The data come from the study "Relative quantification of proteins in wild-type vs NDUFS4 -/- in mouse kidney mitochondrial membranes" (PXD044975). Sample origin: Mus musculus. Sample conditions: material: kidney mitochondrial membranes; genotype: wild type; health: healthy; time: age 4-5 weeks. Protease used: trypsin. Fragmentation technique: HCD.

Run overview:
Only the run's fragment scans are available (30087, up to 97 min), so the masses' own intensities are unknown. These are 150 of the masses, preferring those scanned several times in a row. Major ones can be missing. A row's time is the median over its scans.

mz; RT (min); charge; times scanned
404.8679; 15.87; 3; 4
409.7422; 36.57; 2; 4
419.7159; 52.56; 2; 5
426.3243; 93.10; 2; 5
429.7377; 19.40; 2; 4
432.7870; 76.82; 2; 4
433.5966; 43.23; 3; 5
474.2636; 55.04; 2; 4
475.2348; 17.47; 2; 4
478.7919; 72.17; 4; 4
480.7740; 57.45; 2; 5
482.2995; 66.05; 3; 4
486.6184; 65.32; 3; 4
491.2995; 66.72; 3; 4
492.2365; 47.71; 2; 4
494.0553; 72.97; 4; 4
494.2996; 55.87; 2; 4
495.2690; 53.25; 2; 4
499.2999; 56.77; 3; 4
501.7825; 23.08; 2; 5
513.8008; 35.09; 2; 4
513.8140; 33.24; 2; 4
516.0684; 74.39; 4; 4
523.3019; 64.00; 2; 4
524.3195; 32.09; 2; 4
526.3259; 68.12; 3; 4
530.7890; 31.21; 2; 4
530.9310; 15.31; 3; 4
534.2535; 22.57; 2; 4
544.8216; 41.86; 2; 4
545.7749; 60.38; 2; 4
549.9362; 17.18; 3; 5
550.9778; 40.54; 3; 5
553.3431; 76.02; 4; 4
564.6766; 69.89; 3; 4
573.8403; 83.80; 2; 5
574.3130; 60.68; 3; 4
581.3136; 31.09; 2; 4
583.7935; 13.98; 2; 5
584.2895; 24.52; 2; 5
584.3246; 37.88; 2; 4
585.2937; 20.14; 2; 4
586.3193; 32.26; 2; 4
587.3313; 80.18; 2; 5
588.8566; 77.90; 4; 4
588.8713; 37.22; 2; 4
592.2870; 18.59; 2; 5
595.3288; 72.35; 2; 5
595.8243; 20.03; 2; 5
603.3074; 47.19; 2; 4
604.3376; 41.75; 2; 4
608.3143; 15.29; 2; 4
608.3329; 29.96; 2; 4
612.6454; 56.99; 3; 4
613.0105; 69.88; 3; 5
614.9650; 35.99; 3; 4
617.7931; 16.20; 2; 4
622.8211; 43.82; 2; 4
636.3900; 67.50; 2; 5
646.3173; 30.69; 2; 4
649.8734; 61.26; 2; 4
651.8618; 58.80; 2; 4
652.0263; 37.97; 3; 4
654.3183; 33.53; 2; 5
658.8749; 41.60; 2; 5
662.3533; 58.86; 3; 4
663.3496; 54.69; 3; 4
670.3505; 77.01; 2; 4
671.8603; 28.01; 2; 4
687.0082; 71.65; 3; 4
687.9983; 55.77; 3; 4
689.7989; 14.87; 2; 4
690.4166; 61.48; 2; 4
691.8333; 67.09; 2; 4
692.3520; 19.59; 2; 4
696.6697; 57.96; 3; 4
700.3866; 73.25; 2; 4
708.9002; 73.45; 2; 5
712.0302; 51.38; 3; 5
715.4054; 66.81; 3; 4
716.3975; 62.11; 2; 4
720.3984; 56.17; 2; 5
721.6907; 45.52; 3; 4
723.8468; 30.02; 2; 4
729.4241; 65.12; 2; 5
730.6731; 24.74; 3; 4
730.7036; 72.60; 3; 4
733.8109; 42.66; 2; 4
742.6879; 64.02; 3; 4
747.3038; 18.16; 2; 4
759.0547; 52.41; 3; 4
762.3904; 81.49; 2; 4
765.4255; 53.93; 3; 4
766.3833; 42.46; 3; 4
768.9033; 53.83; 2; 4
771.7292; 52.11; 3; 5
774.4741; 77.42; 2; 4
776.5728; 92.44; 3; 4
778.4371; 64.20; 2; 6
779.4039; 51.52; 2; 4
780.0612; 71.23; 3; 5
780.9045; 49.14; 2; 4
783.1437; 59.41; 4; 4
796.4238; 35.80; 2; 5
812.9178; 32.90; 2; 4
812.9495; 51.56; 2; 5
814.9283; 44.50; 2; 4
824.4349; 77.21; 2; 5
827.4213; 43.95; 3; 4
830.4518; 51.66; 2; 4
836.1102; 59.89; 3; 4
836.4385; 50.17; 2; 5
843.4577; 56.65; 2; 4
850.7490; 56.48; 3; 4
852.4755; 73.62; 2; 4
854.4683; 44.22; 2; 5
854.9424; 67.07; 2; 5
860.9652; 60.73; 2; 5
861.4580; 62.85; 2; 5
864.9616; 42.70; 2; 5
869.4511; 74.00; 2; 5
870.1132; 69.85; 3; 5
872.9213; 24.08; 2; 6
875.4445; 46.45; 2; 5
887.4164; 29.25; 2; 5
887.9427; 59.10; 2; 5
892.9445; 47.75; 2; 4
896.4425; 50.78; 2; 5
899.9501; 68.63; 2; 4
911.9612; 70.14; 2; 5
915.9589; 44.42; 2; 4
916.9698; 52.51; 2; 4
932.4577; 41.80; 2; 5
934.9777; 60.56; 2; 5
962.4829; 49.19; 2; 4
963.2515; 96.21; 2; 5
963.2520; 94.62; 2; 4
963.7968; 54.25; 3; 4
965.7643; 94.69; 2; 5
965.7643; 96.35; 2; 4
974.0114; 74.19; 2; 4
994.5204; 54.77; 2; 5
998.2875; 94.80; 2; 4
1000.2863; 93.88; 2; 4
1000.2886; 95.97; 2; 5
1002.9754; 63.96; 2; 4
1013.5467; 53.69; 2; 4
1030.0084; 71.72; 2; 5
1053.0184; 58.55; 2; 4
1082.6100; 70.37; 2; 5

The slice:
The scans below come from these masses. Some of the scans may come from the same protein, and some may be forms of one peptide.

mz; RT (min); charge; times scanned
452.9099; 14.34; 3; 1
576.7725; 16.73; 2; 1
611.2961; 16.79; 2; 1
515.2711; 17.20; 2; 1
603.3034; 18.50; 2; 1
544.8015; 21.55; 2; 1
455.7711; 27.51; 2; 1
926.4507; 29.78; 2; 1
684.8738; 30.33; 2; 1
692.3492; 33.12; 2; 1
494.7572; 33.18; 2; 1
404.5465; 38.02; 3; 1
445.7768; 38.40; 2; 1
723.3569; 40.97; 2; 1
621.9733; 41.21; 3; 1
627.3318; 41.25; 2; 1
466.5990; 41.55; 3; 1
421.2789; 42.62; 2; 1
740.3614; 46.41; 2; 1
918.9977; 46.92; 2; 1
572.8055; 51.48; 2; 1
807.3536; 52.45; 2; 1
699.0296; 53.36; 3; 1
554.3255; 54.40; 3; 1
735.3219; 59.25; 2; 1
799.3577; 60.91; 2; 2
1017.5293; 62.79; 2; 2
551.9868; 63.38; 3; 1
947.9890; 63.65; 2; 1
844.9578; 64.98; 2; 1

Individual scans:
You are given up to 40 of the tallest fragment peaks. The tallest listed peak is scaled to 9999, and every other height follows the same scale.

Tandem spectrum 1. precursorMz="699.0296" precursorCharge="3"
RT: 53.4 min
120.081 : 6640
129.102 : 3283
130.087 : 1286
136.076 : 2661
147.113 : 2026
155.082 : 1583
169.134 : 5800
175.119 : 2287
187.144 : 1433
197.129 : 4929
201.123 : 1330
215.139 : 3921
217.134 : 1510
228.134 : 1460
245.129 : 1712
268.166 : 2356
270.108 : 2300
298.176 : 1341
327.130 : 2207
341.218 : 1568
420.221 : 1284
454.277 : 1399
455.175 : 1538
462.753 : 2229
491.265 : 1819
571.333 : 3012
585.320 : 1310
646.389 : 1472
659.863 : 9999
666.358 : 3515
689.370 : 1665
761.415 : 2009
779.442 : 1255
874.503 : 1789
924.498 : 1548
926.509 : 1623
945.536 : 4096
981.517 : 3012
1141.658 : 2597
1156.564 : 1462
Labelled peaks:
ion	m/z
Imm-F	120.08
y(1)-H2O+	129.10
y(9)+	981.52
LPG internal	268.17
PGD internal	270.11
y(8)++	462.75
PGDG internal	327.13
y(1)+	147.11
y(9)++	491.27
b(2)+	245.13
b(6)+	689.37
y(8)+	924.50
a(2)+	217.13
y(4)+	454.28
PVT internal	298.18
y(5)+	585.32
y(1)-NH3+	130.09
Best match: FPVTMLPGDGVGPELMHAVK [90%]
Protein: Isocitrate dehydrogenase [NAD] subunit, mitochondrial (Idh3b, Q91VA7)

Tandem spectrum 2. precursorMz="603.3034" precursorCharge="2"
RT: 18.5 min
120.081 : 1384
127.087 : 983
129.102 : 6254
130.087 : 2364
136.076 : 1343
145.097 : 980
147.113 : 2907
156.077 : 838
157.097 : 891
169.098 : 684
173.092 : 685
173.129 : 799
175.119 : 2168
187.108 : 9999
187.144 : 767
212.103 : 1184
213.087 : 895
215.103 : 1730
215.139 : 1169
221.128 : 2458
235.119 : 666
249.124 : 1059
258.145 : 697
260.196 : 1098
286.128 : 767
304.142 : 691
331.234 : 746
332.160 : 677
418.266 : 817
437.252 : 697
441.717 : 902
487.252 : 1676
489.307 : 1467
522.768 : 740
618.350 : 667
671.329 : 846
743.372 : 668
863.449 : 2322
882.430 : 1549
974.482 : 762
Labelled peaks:
ion	m/z
a(2)+	187.11
y(1)-H2O+	129.10
y(1)+	147.11
y(1)-NH3+	130.09
y(9)+	863.45
b(2)+	215.10
y(10)-H2O++	487.25
y(5)+	489.31
y(2)+	260.20
y(4)+	418.27
y(10)-NH3+	974.48
y(3)+	331.23
y(6)+	618.35
Best match: DVQGSTEASAIK [99%]
Protein: Protein disulfide-isomerase A4 (Pdia4, P08003)

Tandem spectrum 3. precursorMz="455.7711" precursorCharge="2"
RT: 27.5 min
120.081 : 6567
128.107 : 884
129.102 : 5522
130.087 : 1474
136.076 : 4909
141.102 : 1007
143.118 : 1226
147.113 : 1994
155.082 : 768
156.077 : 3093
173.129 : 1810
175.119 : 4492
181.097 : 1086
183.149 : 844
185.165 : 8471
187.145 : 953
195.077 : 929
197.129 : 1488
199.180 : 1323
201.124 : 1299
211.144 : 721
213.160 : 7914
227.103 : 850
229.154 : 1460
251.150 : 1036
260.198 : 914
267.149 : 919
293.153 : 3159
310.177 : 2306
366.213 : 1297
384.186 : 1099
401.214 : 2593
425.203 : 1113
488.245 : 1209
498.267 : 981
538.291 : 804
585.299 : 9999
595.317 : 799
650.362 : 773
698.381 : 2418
Labelled peaks:
ion	m/z
y(5)+	585.30
a(2)+	185.17
b(2)+	213.16
y(1)+	175.12
y(5)++	293.15
y(3)+	401.21
y(6)+	698.38
y(4)+	488.25
y(3)-NH3+	384.19
PE internal	227.10
LP-CO internal	183.15
LP internal	211.14
Best match: VLLPSPER [99%]
Protein: Unconventional myosin-VIIb (Myo7b, Q99MZ6)

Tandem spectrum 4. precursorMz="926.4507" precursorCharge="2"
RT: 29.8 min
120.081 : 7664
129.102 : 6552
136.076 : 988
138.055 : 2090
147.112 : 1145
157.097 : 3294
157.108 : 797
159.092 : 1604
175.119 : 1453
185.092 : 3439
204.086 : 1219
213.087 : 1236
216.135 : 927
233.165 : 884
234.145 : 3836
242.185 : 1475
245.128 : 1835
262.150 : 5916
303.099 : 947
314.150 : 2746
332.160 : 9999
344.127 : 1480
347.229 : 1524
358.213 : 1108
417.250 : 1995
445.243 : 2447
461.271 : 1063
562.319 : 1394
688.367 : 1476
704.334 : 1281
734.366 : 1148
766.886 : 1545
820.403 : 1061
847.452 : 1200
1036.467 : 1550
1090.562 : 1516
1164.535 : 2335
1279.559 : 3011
Labelled peaks:
ion	m/z
b(3)+	332.16
Imm-F	120.08
y(1)-H2O+	129.10
y(2)+	234.15
b(2)+	185.09
a(2)+	157.10
y(12)+	1279.56
b(3)-H2O+	314.15
b(4)+	445.24
y(11)+	1164.54
a(4)+	417.25
PF internal	245.13
y(3)+	347.23
b(6)+	688.37
LK internal	242.19
y(5)+	562.32
y(13)++	704.33
y(1)+	147.11
PFL internal	358.21
y(4)+	461.27
y(7)+	820.40
y(2)-H2O+	216.14
Best match: SPFLKDGASEEETNLSK [99%]
Protein: Carboxylesterase 1D (Ces1d, Q8VCT4)

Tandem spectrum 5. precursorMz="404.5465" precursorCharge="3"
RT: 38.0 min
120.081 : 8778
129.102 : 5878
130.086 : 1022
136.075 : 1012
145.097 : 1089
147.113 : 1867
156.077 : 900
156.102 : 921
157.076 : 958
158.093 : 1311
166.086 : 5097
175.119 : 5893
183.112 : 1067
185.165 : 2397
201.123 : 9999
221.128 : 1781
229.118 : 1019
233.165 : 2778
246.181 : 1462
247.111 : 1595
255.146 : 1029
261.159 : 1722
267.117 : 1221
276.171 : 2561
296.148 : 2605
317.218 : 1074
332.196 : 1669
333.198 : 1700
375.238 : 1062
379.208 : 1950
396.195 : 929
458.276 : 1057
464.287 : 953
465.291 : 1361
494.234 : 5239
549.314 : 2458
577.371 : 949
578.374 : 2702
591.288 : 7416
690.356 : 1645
Labelled peaks:
ion	m/z
Imm-F	120.08
y(5)+	591.29
y(1)+	175.12
y(4)+	494.23
y(5)++	296.15
b(7)-H2O++	379.21
y(6)+	690.36
b(2)+	247.11
y(1)-NH3+	158.09
b(2)-CH4SO+	183.11
FKV internal	375.24
b(4)-CH4SO+	458.28
Best match: VM[Oxidation]FKVPGFDR [99%]
Protein: Acyl-coenzyme A thioesterase 13 (Acot13, Q9CQR4)

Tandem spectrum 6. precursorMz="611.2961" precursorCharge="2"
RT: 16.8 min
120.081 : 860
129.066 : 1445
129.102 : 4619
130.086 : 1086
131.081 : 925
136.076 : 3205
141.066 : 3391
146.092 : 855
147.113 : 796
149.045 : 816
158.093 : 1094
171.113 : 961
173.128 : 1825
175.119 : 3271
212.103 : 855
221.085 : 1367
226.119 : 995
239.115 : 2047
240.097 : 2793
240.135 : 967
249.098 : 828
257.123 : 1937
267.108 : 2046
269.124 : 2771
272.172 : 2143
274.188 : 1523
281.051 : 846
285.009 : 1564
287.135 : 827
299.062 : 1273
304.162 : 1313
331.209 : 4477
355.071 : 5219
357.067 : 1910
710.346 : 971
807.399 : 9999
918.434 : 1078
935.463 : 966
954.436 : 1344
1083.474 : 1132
Labelled peaks:
ion	m/z
y(7)+	807.40
y(3)+	331.21
b(2)-H2O+	141.07
y(1)+	175.12
Imm-Y	136.08
b(3)-H2O+	269.12
QQ internal	257.12
y(2)+	274.19
y(1)-NH3+	158.09
y(8)-NH3+	918.43
QP internal	226.12
y(6)+	710.35
y(8)+	935.46
a(2)+	131.08
b(3)+	287.14
Best match: GTQQPYTDGVR [99%]
Protein: Junction plakoglobin (Jup, Q02257)

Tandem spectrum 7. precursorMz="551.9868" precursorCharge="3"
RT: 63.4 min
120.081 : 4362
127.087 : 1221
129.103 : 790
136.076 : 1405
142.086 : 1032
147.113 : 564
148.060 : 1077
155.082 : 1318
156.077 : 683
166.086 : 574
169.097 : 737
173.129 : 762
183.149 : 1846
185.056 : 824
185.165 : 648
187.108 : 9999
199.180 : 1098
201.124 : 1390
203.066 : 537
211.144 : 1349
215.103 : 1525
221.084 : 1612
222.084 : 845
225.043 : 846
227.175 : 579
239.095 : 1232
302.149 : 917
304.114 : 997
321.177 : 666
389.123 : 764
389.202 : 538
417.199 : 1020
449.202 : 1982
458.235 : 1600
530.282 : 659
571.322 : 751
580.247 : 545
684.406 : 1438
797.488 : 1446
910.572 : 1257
Labelled peaks:
ion	m/z
a(2)+	187.11
y(4)+	458.24
b(2)+	215.10
y(7)+	797.49
y(6)+	684.41
y(8)+	910.57
LSTD internal	417.20
STD internal	304.11
y(1)-H2O+	129.10
y(5)+	571.32
y(3)+	321.18
y(1)+	147.11
Best match: DVLSTDILILIHSSK [99%]
Protein: Unconventional myosin-VIIb (Myo7b, Q99MZ6)

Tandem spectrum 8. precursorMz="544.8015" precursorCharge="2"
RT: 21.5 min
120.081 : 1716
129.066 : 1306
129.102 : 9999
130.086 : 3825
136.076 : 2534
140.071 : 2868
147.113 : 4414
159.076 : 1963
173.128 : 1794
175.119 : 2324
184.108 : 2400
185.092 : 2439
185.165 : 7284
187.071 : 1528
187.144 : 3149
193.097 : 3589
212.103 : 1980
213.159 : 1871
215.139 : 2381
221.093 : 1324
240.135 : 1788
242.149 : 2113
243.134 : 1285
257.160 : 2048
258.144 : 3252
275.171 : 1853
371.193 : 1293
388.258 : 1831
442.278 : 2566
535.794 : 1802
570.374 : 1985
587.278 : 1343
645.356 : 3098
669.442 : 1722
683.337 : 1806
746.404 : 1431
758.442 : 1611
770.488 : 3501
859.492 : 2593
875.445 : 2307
Labelled peaks:
ion	m/z
y(1)-H2O+	129.10
y(1)+	147.11
y(1)-NH3+	130.09
y(2)-NH3+	258.14
y(5)+	645.36
y(7)+	859.49
y(2)-H2O+	257.16
b(2)-H2O+	212.10
y(2)+	275.17
y(3)+	388.26
b(6)-H2O+	683.34
parent-H2O++	535.79
y(6)+	758.44
LEQ internal	371.19
Best match: QTTLEQLQK [99%]
Protein: 3-ketoacyl-CoA thiolase, mitochondrial (Acaa2, Q8BWT1)

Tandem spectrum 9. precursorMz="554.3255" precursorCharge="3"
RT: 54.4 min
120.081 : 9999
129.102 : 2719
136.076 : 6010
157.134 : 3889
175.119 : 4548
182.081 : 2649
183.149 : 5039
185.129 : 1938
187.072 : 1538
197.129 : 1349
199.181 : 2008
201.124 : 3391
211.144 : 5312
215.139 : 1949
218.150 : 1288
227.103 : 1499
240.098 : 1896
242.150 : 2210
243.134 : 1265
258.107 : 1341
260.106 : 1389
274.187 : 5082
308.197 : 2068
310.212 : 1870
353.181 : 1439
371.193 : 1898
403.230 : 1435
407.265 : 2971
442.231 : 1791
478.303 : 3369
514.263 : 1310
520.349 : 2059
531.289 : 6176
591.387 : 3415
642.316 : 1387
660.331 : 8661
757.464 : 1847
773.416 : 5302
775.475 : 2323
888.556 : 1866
Labelled peaks:
ion	m/z
y(5)+	660.33
y(4)+	531.29
b(2)+	211.14
y(6)+	773.42
y(2)+	274.19
a(2)+	183.15
y(1)+	175.12
b(6)+	591.39
SL internal	201.12
PPLVA internal	478.30
PPLV internal	407.27
b(8)+	775.48
b(3)+	308.20
b(5)+	520.35
LE-CO internal	215.14
LEQ internal	371.19
EQ-H2O internal	240.10
PLV internal	310.21
b(9)+	888.56
b(8)-H2O+	757.46
LEQ-H2O internal	353.18
y(3)+	403.23
y(5)-H2O+	642.32
EQ internal	258.11
y(4)-NH3+	514.26
LE internal	243.13
Best match: LPPLVAPSLLEQEVR [98%]
Protein: MISP family member 3 (Misp3, A0A087WQ89)

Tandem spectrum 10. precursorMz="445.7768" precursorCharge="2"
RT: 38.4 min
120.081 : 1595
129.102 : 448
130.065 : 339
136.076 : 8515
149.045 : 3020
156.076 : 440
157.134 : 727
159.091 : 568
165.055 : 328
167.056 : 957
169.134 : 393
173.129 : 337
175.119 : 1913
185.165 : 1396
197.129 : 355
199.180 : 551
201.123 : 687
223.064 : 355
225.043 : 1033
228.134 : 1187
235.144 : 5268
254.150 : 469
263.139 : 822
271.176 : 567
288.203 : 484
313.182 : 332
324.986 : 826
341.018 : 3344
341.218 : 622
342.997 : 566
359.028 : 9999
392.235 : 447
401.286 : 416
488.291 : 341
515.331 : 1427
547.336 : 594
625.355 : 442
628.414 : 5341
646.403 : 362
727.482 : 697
Labelled peaks:
ion	m/z
Imm-Y	136.08
y(5)+	628.41
a(2)+	235.14
y(1)+	175.12
y(4)+	515.33
LN internal	228.13
b(2)+	263.14
y(6)+	727.48
LNI internal	341.22
y(2)-NH3+	271.18
y(2)+	288.20
y(3)+	401.29
Best match: YVLNIIR [99%]
Protein: Sodium/potassium-transporting ATPase subunit beta-1 (Atp1b1, P14094)

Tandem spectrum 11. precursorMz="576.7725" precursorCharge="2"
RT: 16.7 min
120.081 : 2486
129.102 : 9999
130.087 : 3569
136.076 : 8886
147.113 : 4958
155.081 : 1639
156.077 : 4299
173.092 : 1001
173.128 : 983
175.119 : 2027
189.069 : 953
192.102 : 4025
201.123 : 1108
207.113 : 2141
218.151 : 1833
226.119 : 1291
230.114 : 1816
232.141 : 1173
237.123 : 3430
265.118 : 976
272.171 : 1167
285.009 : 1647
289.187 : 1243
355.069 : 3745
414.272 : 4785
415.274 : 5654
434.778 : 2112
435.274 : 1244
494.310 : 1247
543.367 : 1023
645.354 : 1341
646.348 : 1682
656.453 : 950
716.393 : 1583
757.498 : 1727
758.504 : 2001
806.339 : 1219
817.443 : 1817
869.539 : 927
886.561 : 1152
Labelled peaks:
ion	m/z
y(1)-H2O+	129.10
y(1)+	147.11
y(1)-NH3+	130.09
y(2)+	218.15
y(8)+	817.44
y(7)+	716.39
y(6)+	645.35
y(3)+	289.19
y(2)-NH3+	201.12
b(2)+	189.07
Best match: MGM[Oxidation]TAENLAAK [95%]
Protein: 3-ketoacyl-CoA thiolase, mitochondrial (Acaa2, Q8BWT1)

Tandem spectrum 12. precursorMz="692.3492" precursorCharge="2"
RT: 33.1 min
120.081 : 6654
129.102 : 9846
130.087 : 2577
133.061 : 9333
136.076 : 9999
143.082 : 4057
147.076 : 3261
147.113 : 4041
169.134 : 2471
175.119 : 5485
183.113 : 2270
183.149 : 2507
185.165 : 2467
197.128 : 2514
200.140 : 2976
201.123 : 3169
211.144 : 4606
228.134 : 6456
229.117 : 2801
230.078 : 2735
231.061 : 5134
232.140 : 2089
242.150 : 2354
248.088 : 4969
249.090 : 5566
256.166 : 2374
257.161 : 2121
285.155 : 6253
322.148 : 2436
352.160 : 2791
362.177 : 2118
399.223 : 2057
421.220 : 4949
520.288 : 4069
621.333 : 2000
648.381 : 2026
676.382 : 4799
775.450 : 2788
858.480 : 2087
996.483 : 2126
Labelled peaks:
ion	m/z
y(1)+	133.06
y(2)-NH3+	231.06
y(2)+	248.09
PSHV internal	421.22
b(7)+	676.38
PSHVV internal	520.29
b(2)+	143.08
b(8)+	775.45
y(2)-H2O+	230.08
b(3)+	256.17
TM[Oxidation]L internal	362.18
b(9)-H2O+	858.48
a(7)+	648.38
PSHVVT internal	621.33
Best match: AALPSHVVTM[Oxidation]LDN [99%]
Protein: Citrate synthase, mitochondrial (Cs, Q9CZU6)

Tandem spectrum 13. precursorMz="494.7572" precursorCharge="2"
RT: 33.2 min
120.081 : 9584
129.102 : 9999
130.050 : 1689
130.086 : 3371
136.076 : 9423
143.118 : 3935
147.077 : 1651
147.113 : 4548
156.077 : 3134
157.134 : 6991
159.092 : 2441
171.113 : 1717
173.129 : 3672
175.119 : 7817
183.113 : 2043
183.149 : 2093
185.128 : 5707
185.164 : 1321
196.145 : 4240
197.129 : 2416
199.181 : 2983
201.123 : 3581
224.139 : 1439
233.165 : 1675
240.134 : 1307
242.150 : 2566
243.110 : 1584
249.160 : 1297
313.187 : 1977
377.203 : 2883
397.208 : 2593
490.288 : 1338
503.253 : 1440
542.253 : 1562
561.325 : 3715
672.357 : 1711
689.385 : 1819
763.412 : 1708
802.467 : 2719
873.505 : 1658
Labelled peaks:
ion	m/z
Imm-Y	136.08
a(2)+	143.12
y(1)+	156.08
b(2)+	171.11
y(2)+	243.11
y(5)+	542.25
Best match: AVYLGELSH [55%]
Protein: UDP-glucose:glycoprotein glucosyltransferase 1 (Uggt1, Q6P5E4), if the peptide is right

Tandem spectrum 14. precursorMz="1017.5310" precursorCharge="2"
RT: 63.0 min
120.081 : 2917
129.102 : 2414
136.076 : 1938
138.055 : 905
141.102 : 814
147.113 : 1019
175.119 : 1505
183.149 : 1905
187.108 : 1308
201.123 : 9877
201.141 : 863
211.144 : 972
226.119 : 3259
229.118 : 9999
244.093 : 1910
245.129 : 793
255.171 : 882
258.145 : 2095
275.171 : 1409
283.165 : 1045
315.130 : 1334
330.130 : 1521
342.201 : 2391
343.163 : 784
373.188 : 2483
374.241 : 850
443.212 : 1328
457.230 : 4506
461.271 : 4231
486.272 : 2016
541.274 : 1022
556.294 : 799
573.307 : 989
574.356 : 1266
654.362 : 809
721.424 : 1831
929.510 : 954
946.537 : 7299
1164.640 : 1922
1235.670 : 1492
Labelled peaks:
ion	m/z
b(2)+	229.12
a(2)+	201.12
y(8)+	946.54
b(4)+	457.23
y(4)+	461.27
PQ internal	226.12
Imm-F	120.08
PQF internal	373.19
y(1)-H2O+	129.10
b(3)+	342.20
y(2)-NH3+	258.15
PQFL internal	486.27
y(10)+	1164.64
NE internal	244.09
y(6)+	721.42
y(11)+	1235.67
y(2)+	275.17
NEA internal	315.13
SV internal	187.11
y(5)+	574.36
y(1)+	147.11
PQFLS internal	573.31
y(8)-NH3+	929.51
y(3)+	374.24
b(5)+	556.29
VNE internal	343.16
Best match: DLIDVNEAFAPQFLSVQK [99%]
Protein: 3-ketoacyl-CoA thiolase, mitochondrial (Acaa2, Q8BWT1)

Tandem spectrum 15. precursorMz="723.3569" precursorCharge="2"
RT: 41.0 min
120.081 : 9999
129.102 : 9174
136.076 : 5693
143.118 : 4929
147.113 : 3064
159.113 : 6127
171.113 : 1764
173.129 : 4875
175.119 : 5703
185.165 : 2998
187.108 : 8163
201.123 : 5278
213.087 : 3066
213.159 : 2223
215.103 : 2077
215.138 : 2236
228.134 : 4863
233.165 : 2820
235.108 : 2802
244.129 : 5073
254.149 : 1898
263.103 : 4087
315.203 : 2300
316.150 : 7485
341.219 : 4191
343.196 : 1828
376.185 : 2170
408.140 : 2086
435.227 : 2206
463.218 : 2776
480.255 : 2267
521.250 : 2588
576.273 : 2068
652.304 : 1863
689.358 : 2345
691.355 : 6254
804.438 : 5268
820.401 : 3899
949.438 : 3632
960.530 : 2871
Labelled peaks:
ion	m/z
a(2)+	187.11
y(1)+	175.12
b(2)+	215.10
Best match: DVDGMQDAGVAVLR [30%]
Protein: UDP-glucose:glycoprotein glucosyltransferase 1 (Uggt1, Q6P5E4), if the peptide is right

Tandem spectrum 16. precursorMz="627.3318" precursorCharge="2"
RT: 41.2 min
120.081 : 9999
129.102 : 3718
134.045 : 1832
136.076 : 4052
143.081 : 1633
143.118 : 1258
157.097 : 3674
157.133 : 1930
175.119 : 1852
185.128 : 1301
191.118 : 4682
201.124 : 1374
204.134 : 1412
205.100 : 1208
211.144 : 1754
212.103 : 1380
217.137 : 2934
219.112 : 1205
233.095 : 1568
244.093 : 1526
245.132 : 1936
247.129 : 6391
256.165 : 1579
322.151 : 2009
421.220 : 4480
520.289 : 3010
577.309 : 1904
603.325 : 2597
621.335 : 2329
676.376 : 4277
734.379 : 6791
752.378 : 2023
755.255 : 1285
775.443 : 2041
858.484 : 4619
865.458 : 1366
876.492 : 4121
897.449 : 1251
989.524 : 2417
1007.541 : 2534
Against scan 12, this peptide measures about 130.03 Da lighter. Recurring here: scan 12's b(2)+, b(3)+, b(7)+ and b(8)+.
Labelled peaks:
ion	m/z
y(2)+	247.13
b(9)-H2O+	858.48
PSHV internal	421.22
b(7)+	676.38
b(9)+	876.49
PSHVV internal	520.29
b(10)+	1007.54
b(10)-H2O+	989.52
PSHVVT internal	621.34
b(8)+	775.44
PSH internal	322.15
b(6)+	577.31
y(1)+	134.05
b(2)+	143.08
b(3)+	256.17
Best match: AALPSHVVTMLD [99%]
Protein: Citrate synthase, mitochondrial (Cs, Q9CZU6)

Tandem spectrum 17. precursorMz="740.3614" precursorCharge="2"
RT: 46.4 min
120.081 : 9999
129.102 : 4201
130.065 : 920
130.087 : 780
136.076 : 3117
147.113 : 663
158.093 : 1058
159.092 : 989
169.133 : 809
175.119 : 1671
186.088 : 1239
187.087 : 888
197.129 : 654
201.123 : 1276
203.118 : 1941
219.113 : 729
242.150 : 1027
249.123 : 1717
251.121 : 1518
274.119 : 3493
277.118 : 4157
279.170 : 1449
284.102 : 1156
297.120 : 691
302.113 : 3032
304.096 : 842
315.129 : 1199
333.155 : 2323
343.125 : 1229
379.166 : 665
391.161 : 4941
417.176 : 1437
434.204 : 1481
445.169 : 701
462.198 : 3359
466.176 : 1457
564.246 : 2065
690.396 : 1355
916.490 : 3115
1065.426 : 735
Labelled peaks:
ion	m/z
Imm-F	120.08
Imm-Y	136.08
y(8)+	916.49
b(5)+	564.25
y(1)+	175.12
a(2)+	251.12
y(6)+	690.40
y(1)-NH3+	158.09
MGD internal	304.10
Best match: FMGDLPEPVVYGR [30%]
Protein: Unconventional myosin-VIIb (Myo7b, Q99MZ6), if the peptide is right

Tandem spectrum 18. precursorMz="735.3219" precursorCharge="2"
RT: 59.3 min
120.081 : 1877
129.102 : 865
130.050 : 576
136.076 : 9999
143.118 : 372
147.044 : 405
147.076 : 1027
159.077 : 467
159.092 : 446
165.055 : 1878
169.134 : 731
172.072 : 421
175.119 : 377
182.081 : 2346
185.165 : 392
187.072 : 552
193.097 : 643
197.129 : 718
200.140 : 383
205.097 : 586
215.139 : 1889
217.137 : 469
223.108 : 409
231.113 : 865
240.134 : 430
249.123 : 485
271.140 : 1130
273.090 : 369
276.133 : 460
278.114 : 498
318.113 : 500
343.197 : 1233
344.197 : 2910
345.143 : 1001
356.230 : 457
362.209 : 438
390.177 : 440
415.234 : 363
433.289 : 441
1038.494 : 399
Labelled peaks:
ion	m/z
Imm-Y	136.08
y(1)+	182.08
Imm-F	120.08
b(3)+	271.14
y(2)+	345.14
a(2)+	129.10
FG internal	205.10
GGY internal	278.11
GN internal	172.07
Best match: VGNIEYFGMGGYY [50%]
Protein: Sodium/potassium-transporting ATPase subunit beta-1 (Atp1b1, P14094), if the peptide is right

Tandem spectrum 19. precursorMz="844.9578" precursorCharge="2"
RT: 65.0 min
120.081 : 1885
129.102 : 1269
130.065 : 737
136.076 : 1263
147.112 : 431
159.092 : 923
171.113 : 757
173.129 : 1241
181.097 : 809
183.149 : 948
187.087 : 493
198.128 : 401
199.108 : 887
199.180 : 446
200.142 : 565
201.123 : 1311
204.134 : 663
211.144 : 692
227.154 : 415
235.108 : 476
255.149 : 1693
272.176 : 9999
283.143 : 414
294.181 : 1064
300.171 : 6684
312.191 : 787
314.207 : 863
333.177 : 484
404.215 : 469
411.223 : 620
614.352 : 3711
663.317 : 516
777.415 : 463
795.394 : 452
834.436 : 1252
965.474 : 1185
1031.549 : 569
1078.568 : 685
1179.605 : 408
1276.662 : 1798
Labelled peaks:
ion	m/z
a(2)+	272.18
b(2)+	300.17
y(6)+	614.35
y(12)+	1276.66
y(1)-H2O+	129.10
Imm-Y	136.08
y(8)+	834.44
y(9)+	965.47
IPT-H2O internal	294.18
IP-CO internal	183.15
Imm-W	159.09
PT internal	199.11
PT-H2O internal	181.10
IPT internal	312.19
PT-CO internal	171.11
IP internal	211.14
y(10)+	1078.57
y(2)+	204.13
PLAE internal	411.22
PTLMGY internal	663.32
y(3)+	333.18
y(4)+	404.22
y(7)+	777.42
y(1)+	147.11
y(11)+	1179.61
Best match: WIIPTLMGYPLAEGK [99%]
Protein: Carboxylesterase 1D (Ces1d, Q8VCT4)

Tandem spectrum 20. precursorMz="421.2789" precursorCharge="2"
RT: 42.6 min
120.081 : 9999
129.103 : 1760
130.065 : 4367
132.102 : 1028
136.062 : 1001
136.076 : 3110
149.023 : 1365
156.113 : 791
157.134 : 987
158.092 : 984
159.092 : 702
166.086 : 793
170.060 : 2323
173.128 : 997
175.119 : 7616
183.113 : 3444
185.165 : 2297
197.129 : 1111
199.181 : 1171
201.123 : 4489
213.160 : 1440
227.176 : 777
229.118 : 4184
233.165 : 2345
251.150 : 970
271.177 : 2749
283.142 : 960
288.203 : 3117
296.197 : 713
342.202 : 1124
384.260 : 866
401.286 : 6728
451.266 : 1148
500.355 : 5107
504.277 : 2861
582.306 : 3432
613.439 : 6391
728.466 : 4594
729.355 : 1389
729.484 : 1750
Labelled peaks:
ion	m/z
y(1)+	175.12
y(3)+	401.29
y(5)+	613.44
y(4)+	500.36
y(6)+	728.47
a(2)+	201.12
b(2)+	229.12
y(2)+	288.20
y(2)-NH3+	271.18
LV-CO internal	185.17
LV internal	213.16
II-CO internal	199.18
b(3)+	342.20
y(1)-NH3+	158.09
y(3)-NH3+	384.26
II internal	227.18
Best match: LDLVIIR [99%]
Protein: Isocitrate dehydrogenase [NAD] subunit, mitochondrial (Idh3b, Q91VA7)

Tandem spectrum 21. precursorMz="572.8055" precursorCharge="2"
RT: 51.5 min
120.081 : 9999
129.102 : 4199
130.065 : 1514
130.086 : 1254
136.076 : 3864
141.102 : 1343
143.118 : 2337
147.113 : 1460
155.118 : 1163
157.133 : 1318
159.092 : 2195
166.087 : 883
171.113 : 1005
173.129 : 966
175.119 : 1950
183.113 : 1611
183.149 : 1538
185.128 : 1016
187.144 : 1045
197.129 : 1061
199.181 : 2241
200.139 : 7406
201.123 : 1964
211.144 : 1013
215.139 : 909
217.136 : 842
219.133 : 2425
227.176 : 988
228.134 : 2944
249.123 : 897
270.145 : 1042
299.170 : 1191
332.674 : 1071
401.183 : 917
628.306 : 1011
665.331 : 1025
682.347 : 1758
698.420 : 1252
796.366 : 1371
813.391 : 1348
Labelled peaks:
ion	m/z
a(2)+	200.14
b(2)+	228.13
y(2)+	219.13
y(2)-H2O+	201.12
b(7)+	682.35
b(8)-NH3+	796.37
b(8)+	813.39
b(3)+	299.17
PTA internal	270.15
PTAM internal	401.18
Best match: NIANPTAMLLS [99%]
Protein: Isocitrate dehydrogenase [NAD] subunit, mitochondrial (Idh3b, Q91VA7)

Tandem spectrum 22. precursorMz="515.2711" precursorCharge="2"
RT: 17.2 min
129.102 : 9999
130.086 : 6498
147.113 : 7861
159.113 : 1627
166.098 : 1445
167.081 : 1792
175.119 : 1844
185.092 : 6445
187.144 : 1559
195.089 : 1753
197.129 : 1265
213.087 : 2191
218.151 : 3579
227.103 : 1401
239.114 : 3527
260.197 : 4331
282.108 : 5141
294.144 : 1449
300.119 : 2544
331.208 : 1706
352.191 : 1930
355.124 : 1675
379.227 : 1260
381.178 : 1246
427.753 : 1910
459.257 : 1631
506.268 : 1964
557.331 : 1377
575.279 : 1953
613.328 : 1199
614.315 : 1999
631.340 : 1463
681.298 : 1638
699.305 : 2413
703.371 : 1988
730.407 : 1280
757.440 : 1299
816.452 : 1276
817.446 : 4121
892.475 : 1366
Labelled peaks:
ion	m/z
y(1)-H2O+	129.10
y(1)+	147.11
y(1)-NH3+	130.09
y(2)+	218.15
b(2)+	239.11
b(6)+	699.31
parent-H2O++	506.27
b(6)-H2O+	681.30
y(5)+	557.33
y(8)+	892.48
Best match: HTFSPEIAK [99%]
Protein: Protein disulfide-isomerase A4 (Pdia4, P08003)

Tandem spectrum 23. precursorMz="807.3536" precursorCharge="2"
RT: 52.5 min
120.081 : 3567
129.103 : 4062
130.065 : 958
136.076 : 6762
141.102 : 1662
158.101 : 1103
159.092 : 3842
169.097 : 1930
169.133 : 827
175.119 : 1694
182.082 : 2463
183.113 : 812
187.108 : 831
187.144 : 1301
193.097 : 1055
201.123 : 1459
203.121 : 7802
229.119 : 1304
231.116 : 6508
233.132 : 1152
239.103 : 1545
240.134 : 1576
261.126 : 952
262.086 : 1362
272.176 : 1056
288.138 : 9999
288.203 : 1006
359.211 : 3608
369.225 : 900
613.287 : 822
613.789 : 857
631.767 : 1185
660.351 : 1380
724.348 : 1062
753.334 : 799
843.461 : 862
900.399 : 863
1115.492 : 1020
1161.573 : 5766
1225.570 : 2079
Labelled peaks:
ion	m/z
Imm-Y	136.08
Imm-W	159.09
Imm-F	120.08
y(1)+	182.08
y(2)+	239.10
a(2)+	201.12
b(2)+	229.12
b(10)++	631.77
b(9)+	1115.49
b(7)+	900.40
b(6)+	753.33
Best match: LDWSHNFTNM[Oxidation]LGY [85%]
Protein: Citrate synthase, mitochondrial (Cs, Q9CZU6)

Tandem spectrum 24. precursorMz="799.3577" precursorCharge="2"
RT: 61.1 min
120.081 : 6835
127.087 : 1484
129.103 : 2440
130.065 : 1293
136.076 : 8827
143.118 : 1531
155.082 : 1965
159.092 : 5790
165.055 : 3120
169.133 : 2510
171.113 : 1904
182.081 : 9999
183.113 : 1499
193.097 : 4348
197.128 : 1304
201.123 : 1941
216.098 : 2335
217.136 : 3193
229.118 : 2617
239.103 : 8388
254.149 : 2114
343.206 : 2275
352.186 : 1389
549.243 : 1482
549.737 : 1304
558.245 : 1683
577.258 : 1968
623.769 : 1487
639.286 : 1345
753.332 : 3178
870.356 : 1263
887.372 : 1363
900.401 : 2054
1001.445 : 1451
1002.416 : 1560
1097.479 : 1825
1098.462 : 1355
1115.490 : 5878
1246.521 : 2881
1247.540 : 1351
Against scan 23, this peptide measures about 15.99 Da lighter. The peaks in common include scan 23's b(2)+, b(6)+, b(7)+, b(9)+, y(1)+ and y(2)+. Moved by the same mass, divided by the ion's charge: that scan's b(10)++ to 623.77.
Labelled peaks:
ion	m/z
y(1)+	182.08
Imm-Y	136.08
y(2)+	239.10
Imm-F	120.08
b(9)+	1115.49
Imm-W	159.09
b(6)+	753.33
b(10)+	1246.52
b(2)+	229.12
TN internal	216.10
b(7)+	900.40
a(2)+	201.12
LG internal	171.11
b(9)-H2O+	1097.48
b(9)++	558.25
LG-CO internal	143.12
b(10)++	623.77
b(9)-H2O++	549.24
b(8)+	1001.45
y(3)+	352.19
b(9)-NH3+	1098.46
b(5)+	639.29
b(9)-NH3++	549.74
Best match: LDWSHNFTNMLGY [99%]
Protein: Citrate synthase, mitochondrial (Cs, Q9CZU6)

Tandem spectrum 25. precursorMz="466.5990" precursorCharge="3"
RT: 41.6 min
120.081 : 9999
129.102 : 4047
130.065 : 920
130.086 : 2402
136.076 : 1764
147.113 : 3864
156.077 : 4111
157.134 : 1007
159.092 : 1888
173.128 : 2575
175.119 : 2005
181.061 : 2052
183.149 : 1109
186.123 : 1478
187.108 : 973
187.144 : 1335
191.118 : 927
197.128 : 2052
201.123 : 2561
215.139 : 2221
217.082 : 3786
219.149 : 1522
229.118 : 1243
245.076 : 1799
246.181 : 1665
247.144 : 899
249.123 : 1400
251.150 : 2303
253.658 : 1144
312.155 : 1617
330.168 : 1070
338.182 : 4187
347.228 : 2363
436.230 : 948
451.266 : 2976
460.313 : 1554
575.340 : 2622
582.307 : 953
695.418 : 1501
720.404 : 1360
Labelled peaks:
ion	m/z
b(3)+	338.18
y(1)-H2O+	129.10
y(1)+	147.11
b(4)+	451.27
y(5)+	575.34
a(2)+	173.13
b(2)+	201.12
y(1)-NH3+	130.09
y(3)+	347.23
y(2)+	246.18
DIT-H2O internal	312.16
y(4)+	460.31
DIT internal	330.17
b(5)+	582.31
Best match: TVHLMQLDITVK [99%]
Protein: NADH dehydrogenase [ubiquinone] 1 alpha subcomplex subunit 6 (Ndufa6, Q9CQZ5)

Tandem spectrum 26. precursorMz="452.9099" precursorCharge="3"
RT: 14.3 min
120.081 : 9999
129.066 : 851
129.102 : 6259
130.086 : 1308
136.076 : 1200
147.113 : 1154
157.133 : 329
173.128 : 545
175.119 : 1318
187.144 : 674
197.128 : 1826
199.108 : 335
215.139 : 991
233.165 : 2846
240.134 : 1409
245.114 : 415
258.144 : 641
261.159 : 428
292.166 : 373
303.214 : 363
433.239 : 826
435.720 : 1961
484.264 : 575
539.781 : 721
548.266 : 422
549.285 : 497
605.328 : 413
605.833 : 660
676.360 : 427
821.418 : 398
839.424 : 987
Labelled peaks:
ion	m/z
Imm-F	120.08
y(1)-H2O+	129.10
a(2)+	233.17
y(1)-NH3+	130.09
Imm-Y	136.08
y(1)+	147.11
y(7)+	839.42
y(4)+	433.24
y(9)-H2O++	539.78
y(2)-NH3+	258.14
y(8)++	484.26
b(2)+	261.16
y(6)+	676.36
y(5)+	548.27
y(10)++	605.33
y(7)-H2O+	821.42
KY internal	292.17
Best match: FLEKYKDSAQK [99%]
Protein: Sodium/potassium-transporting ATPase subunit beta-1 (Atp1b1, P14094)

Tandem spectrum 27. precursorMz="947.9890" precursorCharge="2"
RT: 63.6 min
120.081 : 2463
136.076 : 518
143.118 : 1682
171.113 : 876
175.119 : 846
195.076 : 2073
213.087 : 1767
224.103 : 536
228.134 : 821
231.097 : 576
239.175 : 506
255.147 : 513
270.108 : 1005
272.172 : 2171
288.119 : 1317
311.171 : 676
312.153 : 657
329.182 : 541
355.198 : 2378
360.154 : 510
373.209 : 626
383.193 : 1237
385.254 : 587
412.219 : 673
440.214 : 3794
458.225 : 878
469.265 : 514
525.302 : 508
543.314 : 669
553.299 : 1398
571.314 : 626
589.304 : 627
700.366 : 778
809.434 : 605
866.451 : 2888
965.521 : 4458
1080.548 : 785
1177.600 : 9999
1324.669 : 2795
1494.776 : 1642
Labelled peaks:
ion	m/z
y(11)+	1177.60
y(9)+	965.52
b(5)-H2O+	440.21
y(8)+	866.45
y(12)+	1324.67
Imm-F	120.08
y(2)+	272.17
b(2)-H2O+	213.09
GI-CO internal	143.12
y(14)+	1494.78
b(6)-H2O+	553.30
b(3)+	288.12
b(4)-H2O+	383.19
b(3)-H2O+	270.11
b(5)+	458.23
GI internal	171.11
y(1)+	175.12
GIG internal	228.13
y(10)+	1080.55
b(7)-H2O+	700.37
a(6)+	543.31
PDV internal	312.15
y(11)++	589.30
b(6)+	571.31
y(7)+	809.43
y(3)+	385.25
b(2)+	231.10
TGIG internal	329.18
Imm-Y	136.08
y(2)-NH3+	255.15
FPD internal	360.15
Best match: ETGIGLFPDVGGGYFLPR [99%]
Protein: 3-hydroxyisobutyryl-CoA hydrolase, mitochondrial (Hibch, Q8QZS1)

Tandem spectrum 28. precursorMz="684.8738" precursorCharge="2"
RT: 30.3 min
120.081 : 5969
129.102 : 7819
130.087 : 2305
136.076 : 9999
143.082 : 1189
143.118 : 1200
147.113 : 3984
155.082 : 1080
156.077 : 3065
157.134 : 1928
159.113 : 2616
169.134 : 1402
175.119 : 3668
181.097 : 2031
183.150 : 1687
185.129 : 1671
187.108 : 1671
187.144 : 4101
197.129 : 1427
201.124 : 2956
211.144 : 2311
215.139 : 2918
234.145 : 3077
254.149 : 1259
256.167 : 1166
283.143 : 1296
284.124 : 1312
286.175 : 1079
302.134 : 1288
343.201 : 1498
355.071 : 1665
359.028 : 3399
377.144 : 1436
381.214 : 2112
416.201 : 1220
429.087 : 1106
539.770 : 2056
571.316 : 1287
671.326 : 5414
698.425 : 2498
Labelled peaks:
ion	m/z
y(6)+	671.33
b(8)+	698.43
b(4)+	343.20
b(2)+	143.08
b(3)+	256.17
Best match: AALSAGKVPPETID [35%]
Protein: 3-ketoacyl-CoA thiolase, mitochondrial (Acaa2, Q8BWT1), if the peptide is right

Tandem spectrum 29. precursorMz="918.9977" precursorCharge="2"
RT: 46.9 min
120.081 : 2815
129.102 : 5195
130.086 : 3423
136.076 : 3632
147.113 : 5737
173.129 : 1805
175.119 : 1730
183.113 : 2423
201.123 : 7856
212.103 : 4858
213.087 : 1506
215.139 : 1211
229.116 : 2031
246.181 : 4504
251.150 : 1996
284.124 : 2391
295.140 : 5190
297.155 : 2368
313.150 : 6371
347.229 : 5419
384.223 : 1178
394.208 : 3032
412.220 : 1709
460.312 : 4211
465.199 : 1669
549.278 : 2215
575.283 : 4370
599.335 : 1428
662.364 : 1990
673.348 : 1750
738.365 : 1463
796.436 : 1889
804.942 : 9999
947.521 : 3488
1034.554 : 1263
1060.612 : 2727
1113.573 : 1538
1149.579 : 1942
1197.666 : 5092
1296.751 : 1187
Compared with scan 25, the neutral mass is about 439.21 Da heavier. Recurring here: scan 25's y(1)+, y(2)+, y(3)+ and y(4)+.
Labelled peaks:
ion	m/z
y(14)++	804.94
a(2)+	201.12
PNT internal	313.15
y(1)+	147.11
y(3)+	347.23
y(1)-H2O+	129.10
PNT-H2O internal	295.14
y(10)+	1197.67
PN internal	212.10
y(2)+	246.18
b(10)++	575.28
y(4)+	460.31
y(8)+	947.52
y(1)-NH3+	130.09
y(9)+	1060.61
PNTVH internal	549.28
b(2)+	229.12
HL internal	251.15
PNTVHL internal	662.36
b(10)+	1149.58
y(14)-NH3++	796.44
VPNT internal	412.22
y(10)++	599.34
IT internal	215.14
Best match: EVPNTVHLMQLDITVK [99%]
Protein: NADH dehydrogenase [ubiquinone] 1 alpha subcomplex subunit 6 (Ndufa6, Q9CQZ5)

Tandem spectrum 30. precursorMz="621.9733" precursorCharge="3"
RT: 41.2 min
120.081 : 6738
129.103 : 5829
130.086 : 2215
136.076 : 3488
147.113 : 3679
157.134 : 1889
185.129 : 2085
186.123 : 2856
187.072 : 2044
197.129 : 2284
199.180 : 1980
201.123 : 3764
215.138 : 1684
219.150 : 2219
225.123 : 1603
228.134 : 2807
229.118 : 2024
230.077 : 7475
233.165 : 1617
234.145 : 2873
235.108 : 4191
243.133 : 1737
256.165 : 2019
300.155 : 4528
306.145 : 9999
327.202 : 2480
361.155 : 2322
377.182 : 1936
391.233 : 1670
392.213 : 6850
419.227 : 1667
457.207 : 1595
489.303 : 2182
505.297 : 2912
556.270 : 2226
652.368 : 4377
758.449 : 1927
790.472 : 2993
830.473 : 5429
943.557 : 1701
Labelled peaks:
ion	m/z
b(2)+	230.08
y(4)+	392.21
Imm-F	120.08
y(1)-H2O+	129.10
y(6)+	652.37
y(1)+	147.11
y(5)+	505.30
y(2)+	234.15
INV internal	327.20
b(5)+	556.27
y(1)-NH3+	130.09
FISA internal	419.23
b(4)+	457.21
Best match: DNINVVEGNEQFISASK [99%]
Protein: Serine protease 1 (PRSS1, P00760, Bos taurus), a common contaminant

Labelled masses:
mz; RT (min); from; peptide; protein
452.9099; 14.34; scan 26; FLEKYKDSAQK; Atp1b1
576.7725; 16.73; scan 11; MGM[Oxidation]TAENLAAK; Acaa2
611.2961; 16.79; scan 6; GTQQPYTDGVR; Jup
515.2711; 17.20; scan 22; HTFSPEIAK; Pdia4
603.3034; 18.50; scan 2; DVQGSTEASAIK; Pdia4
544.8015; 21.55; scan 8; QTTLEQLQK; Acaa2
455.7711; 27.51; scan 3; VLLPSPER; Myo7b
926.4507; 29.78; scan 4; SPFLKDGASEEETNLSK; Ces1d
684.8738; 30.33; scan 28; AALSAGKVPPETID (only a guess); Acaa2, if the peptide is right
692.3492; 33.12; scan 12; AALPSHVVTM[Oxidation]LDN; Cs
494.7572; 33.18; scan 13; AVYLGELSH (uncertain); Uggt1, if the peptide is right
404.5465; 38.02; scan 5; VM[Oxidation]FKVPGFDR; Acot13
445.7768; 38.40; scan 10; YVLNIIR; Atp1b1
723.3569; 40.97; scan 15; DVDGMQDAGVAVLR (only a guess); Uggt1, if the peptide is right
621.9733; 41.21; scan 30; DNINVVEGNEQFISASK; PRSS1 of Bos taurus, a contaminant
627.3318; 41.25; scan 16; AALPSHVVTMLD; Cs
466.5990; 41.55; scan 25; TVHLMQLDITVK; Ndufa6
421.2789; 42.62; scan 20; LDLVIIR; Idh3b
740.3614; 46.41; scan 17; FMGDLPEPVVYGR (only a guess); Myo7b, if the peptide is right
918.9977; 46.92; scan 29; EVPNTVHLMQLDITVK; Ndufa6
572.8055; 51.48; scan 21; NIANPTAMLLS; Idh3b
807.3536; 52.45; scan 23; LDWSHNFTNM[Oxidation]LGY; Cs
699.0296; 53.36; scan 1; FPVTMLPGDGVGPELMHAVK; Idh3b
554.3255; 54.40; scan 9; LPPLVAPSLLEQEVR; Misp3
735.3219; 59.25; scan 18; VGNIEYFGMGGYY (only a guess); Atp1b1, if the peptide is right
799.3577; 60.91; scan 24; LDWSHNFTNMLGY; Cs
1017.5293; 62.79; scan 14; DLIDVNEAFAPQFLSVQK; Acaa2
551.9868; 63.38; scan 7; DVLSTDILILIHSSK; Myo7b
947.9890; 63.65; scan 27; ETGIGLFPDVGGGYFLPR; Hibch
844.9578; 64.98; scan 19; WIIPTLMGYPLAEGK; Ces1d

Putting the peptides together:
- Scans 1, 20 and 21: 3 peptides of Isocitrate dehydrogenase [NAD] subunit, mitochondrial (Idh3b, Q91VA7). These scans cover residues 48-67, 157-163 and 317-327 of its 384 residues.
- Scans 2 and 22: 2 peptides of Protein disulfide-isomerase A4 (Pdia4, P08003). These scans cover residues 331-339 and 368-379 of its 638 residues.
- Scans 3 and 7: 2 peptides of Unconventional myosin-VIIb (Myo7b, Q99MZ6). These scans cover residues 571-585 and 706-713 of its 2113 residues. Scan 17 may belong here too.
- Scans 4 and 19: 2 peptides of Carboxylesterase 1D (Ces1d, Q8VCT4). These scans cover residues 356-370 and 476-492 of its 565 residues.
- Scans 8, 11 and 14: 3 peptides of 3-ketoacyl-CoA thiolase, mitochondrial (Acaa2, Q8BWT1). These scans cover residues 161-171, 226-234 and 315-332 of its 397 residues. Scan 28 may belong here too.
- Scans 10 and 26: 2 peptides of Sodium/potassium-transporting ATPase subunit beta-1 (Atp1b1, P14094). These scans cover residues 101-118 of its 304 residues. Scan 18 may belong here too.
- Scans 12, 16, 23 and 24: 3 peptides of Citrate synthase, mitochondrial (Cs, Q9CZU6). These scans cover residues 145-157 and 234-246 of its 464 residues.
- Scans 25 and 29: 2 peptides of NADH dehydrogenase [ubiquinone] 1 alpha subcomplex subunit 6 (Ndufa6, Q9CQZ5). These scans cover residues 45-60 of its 131 residues.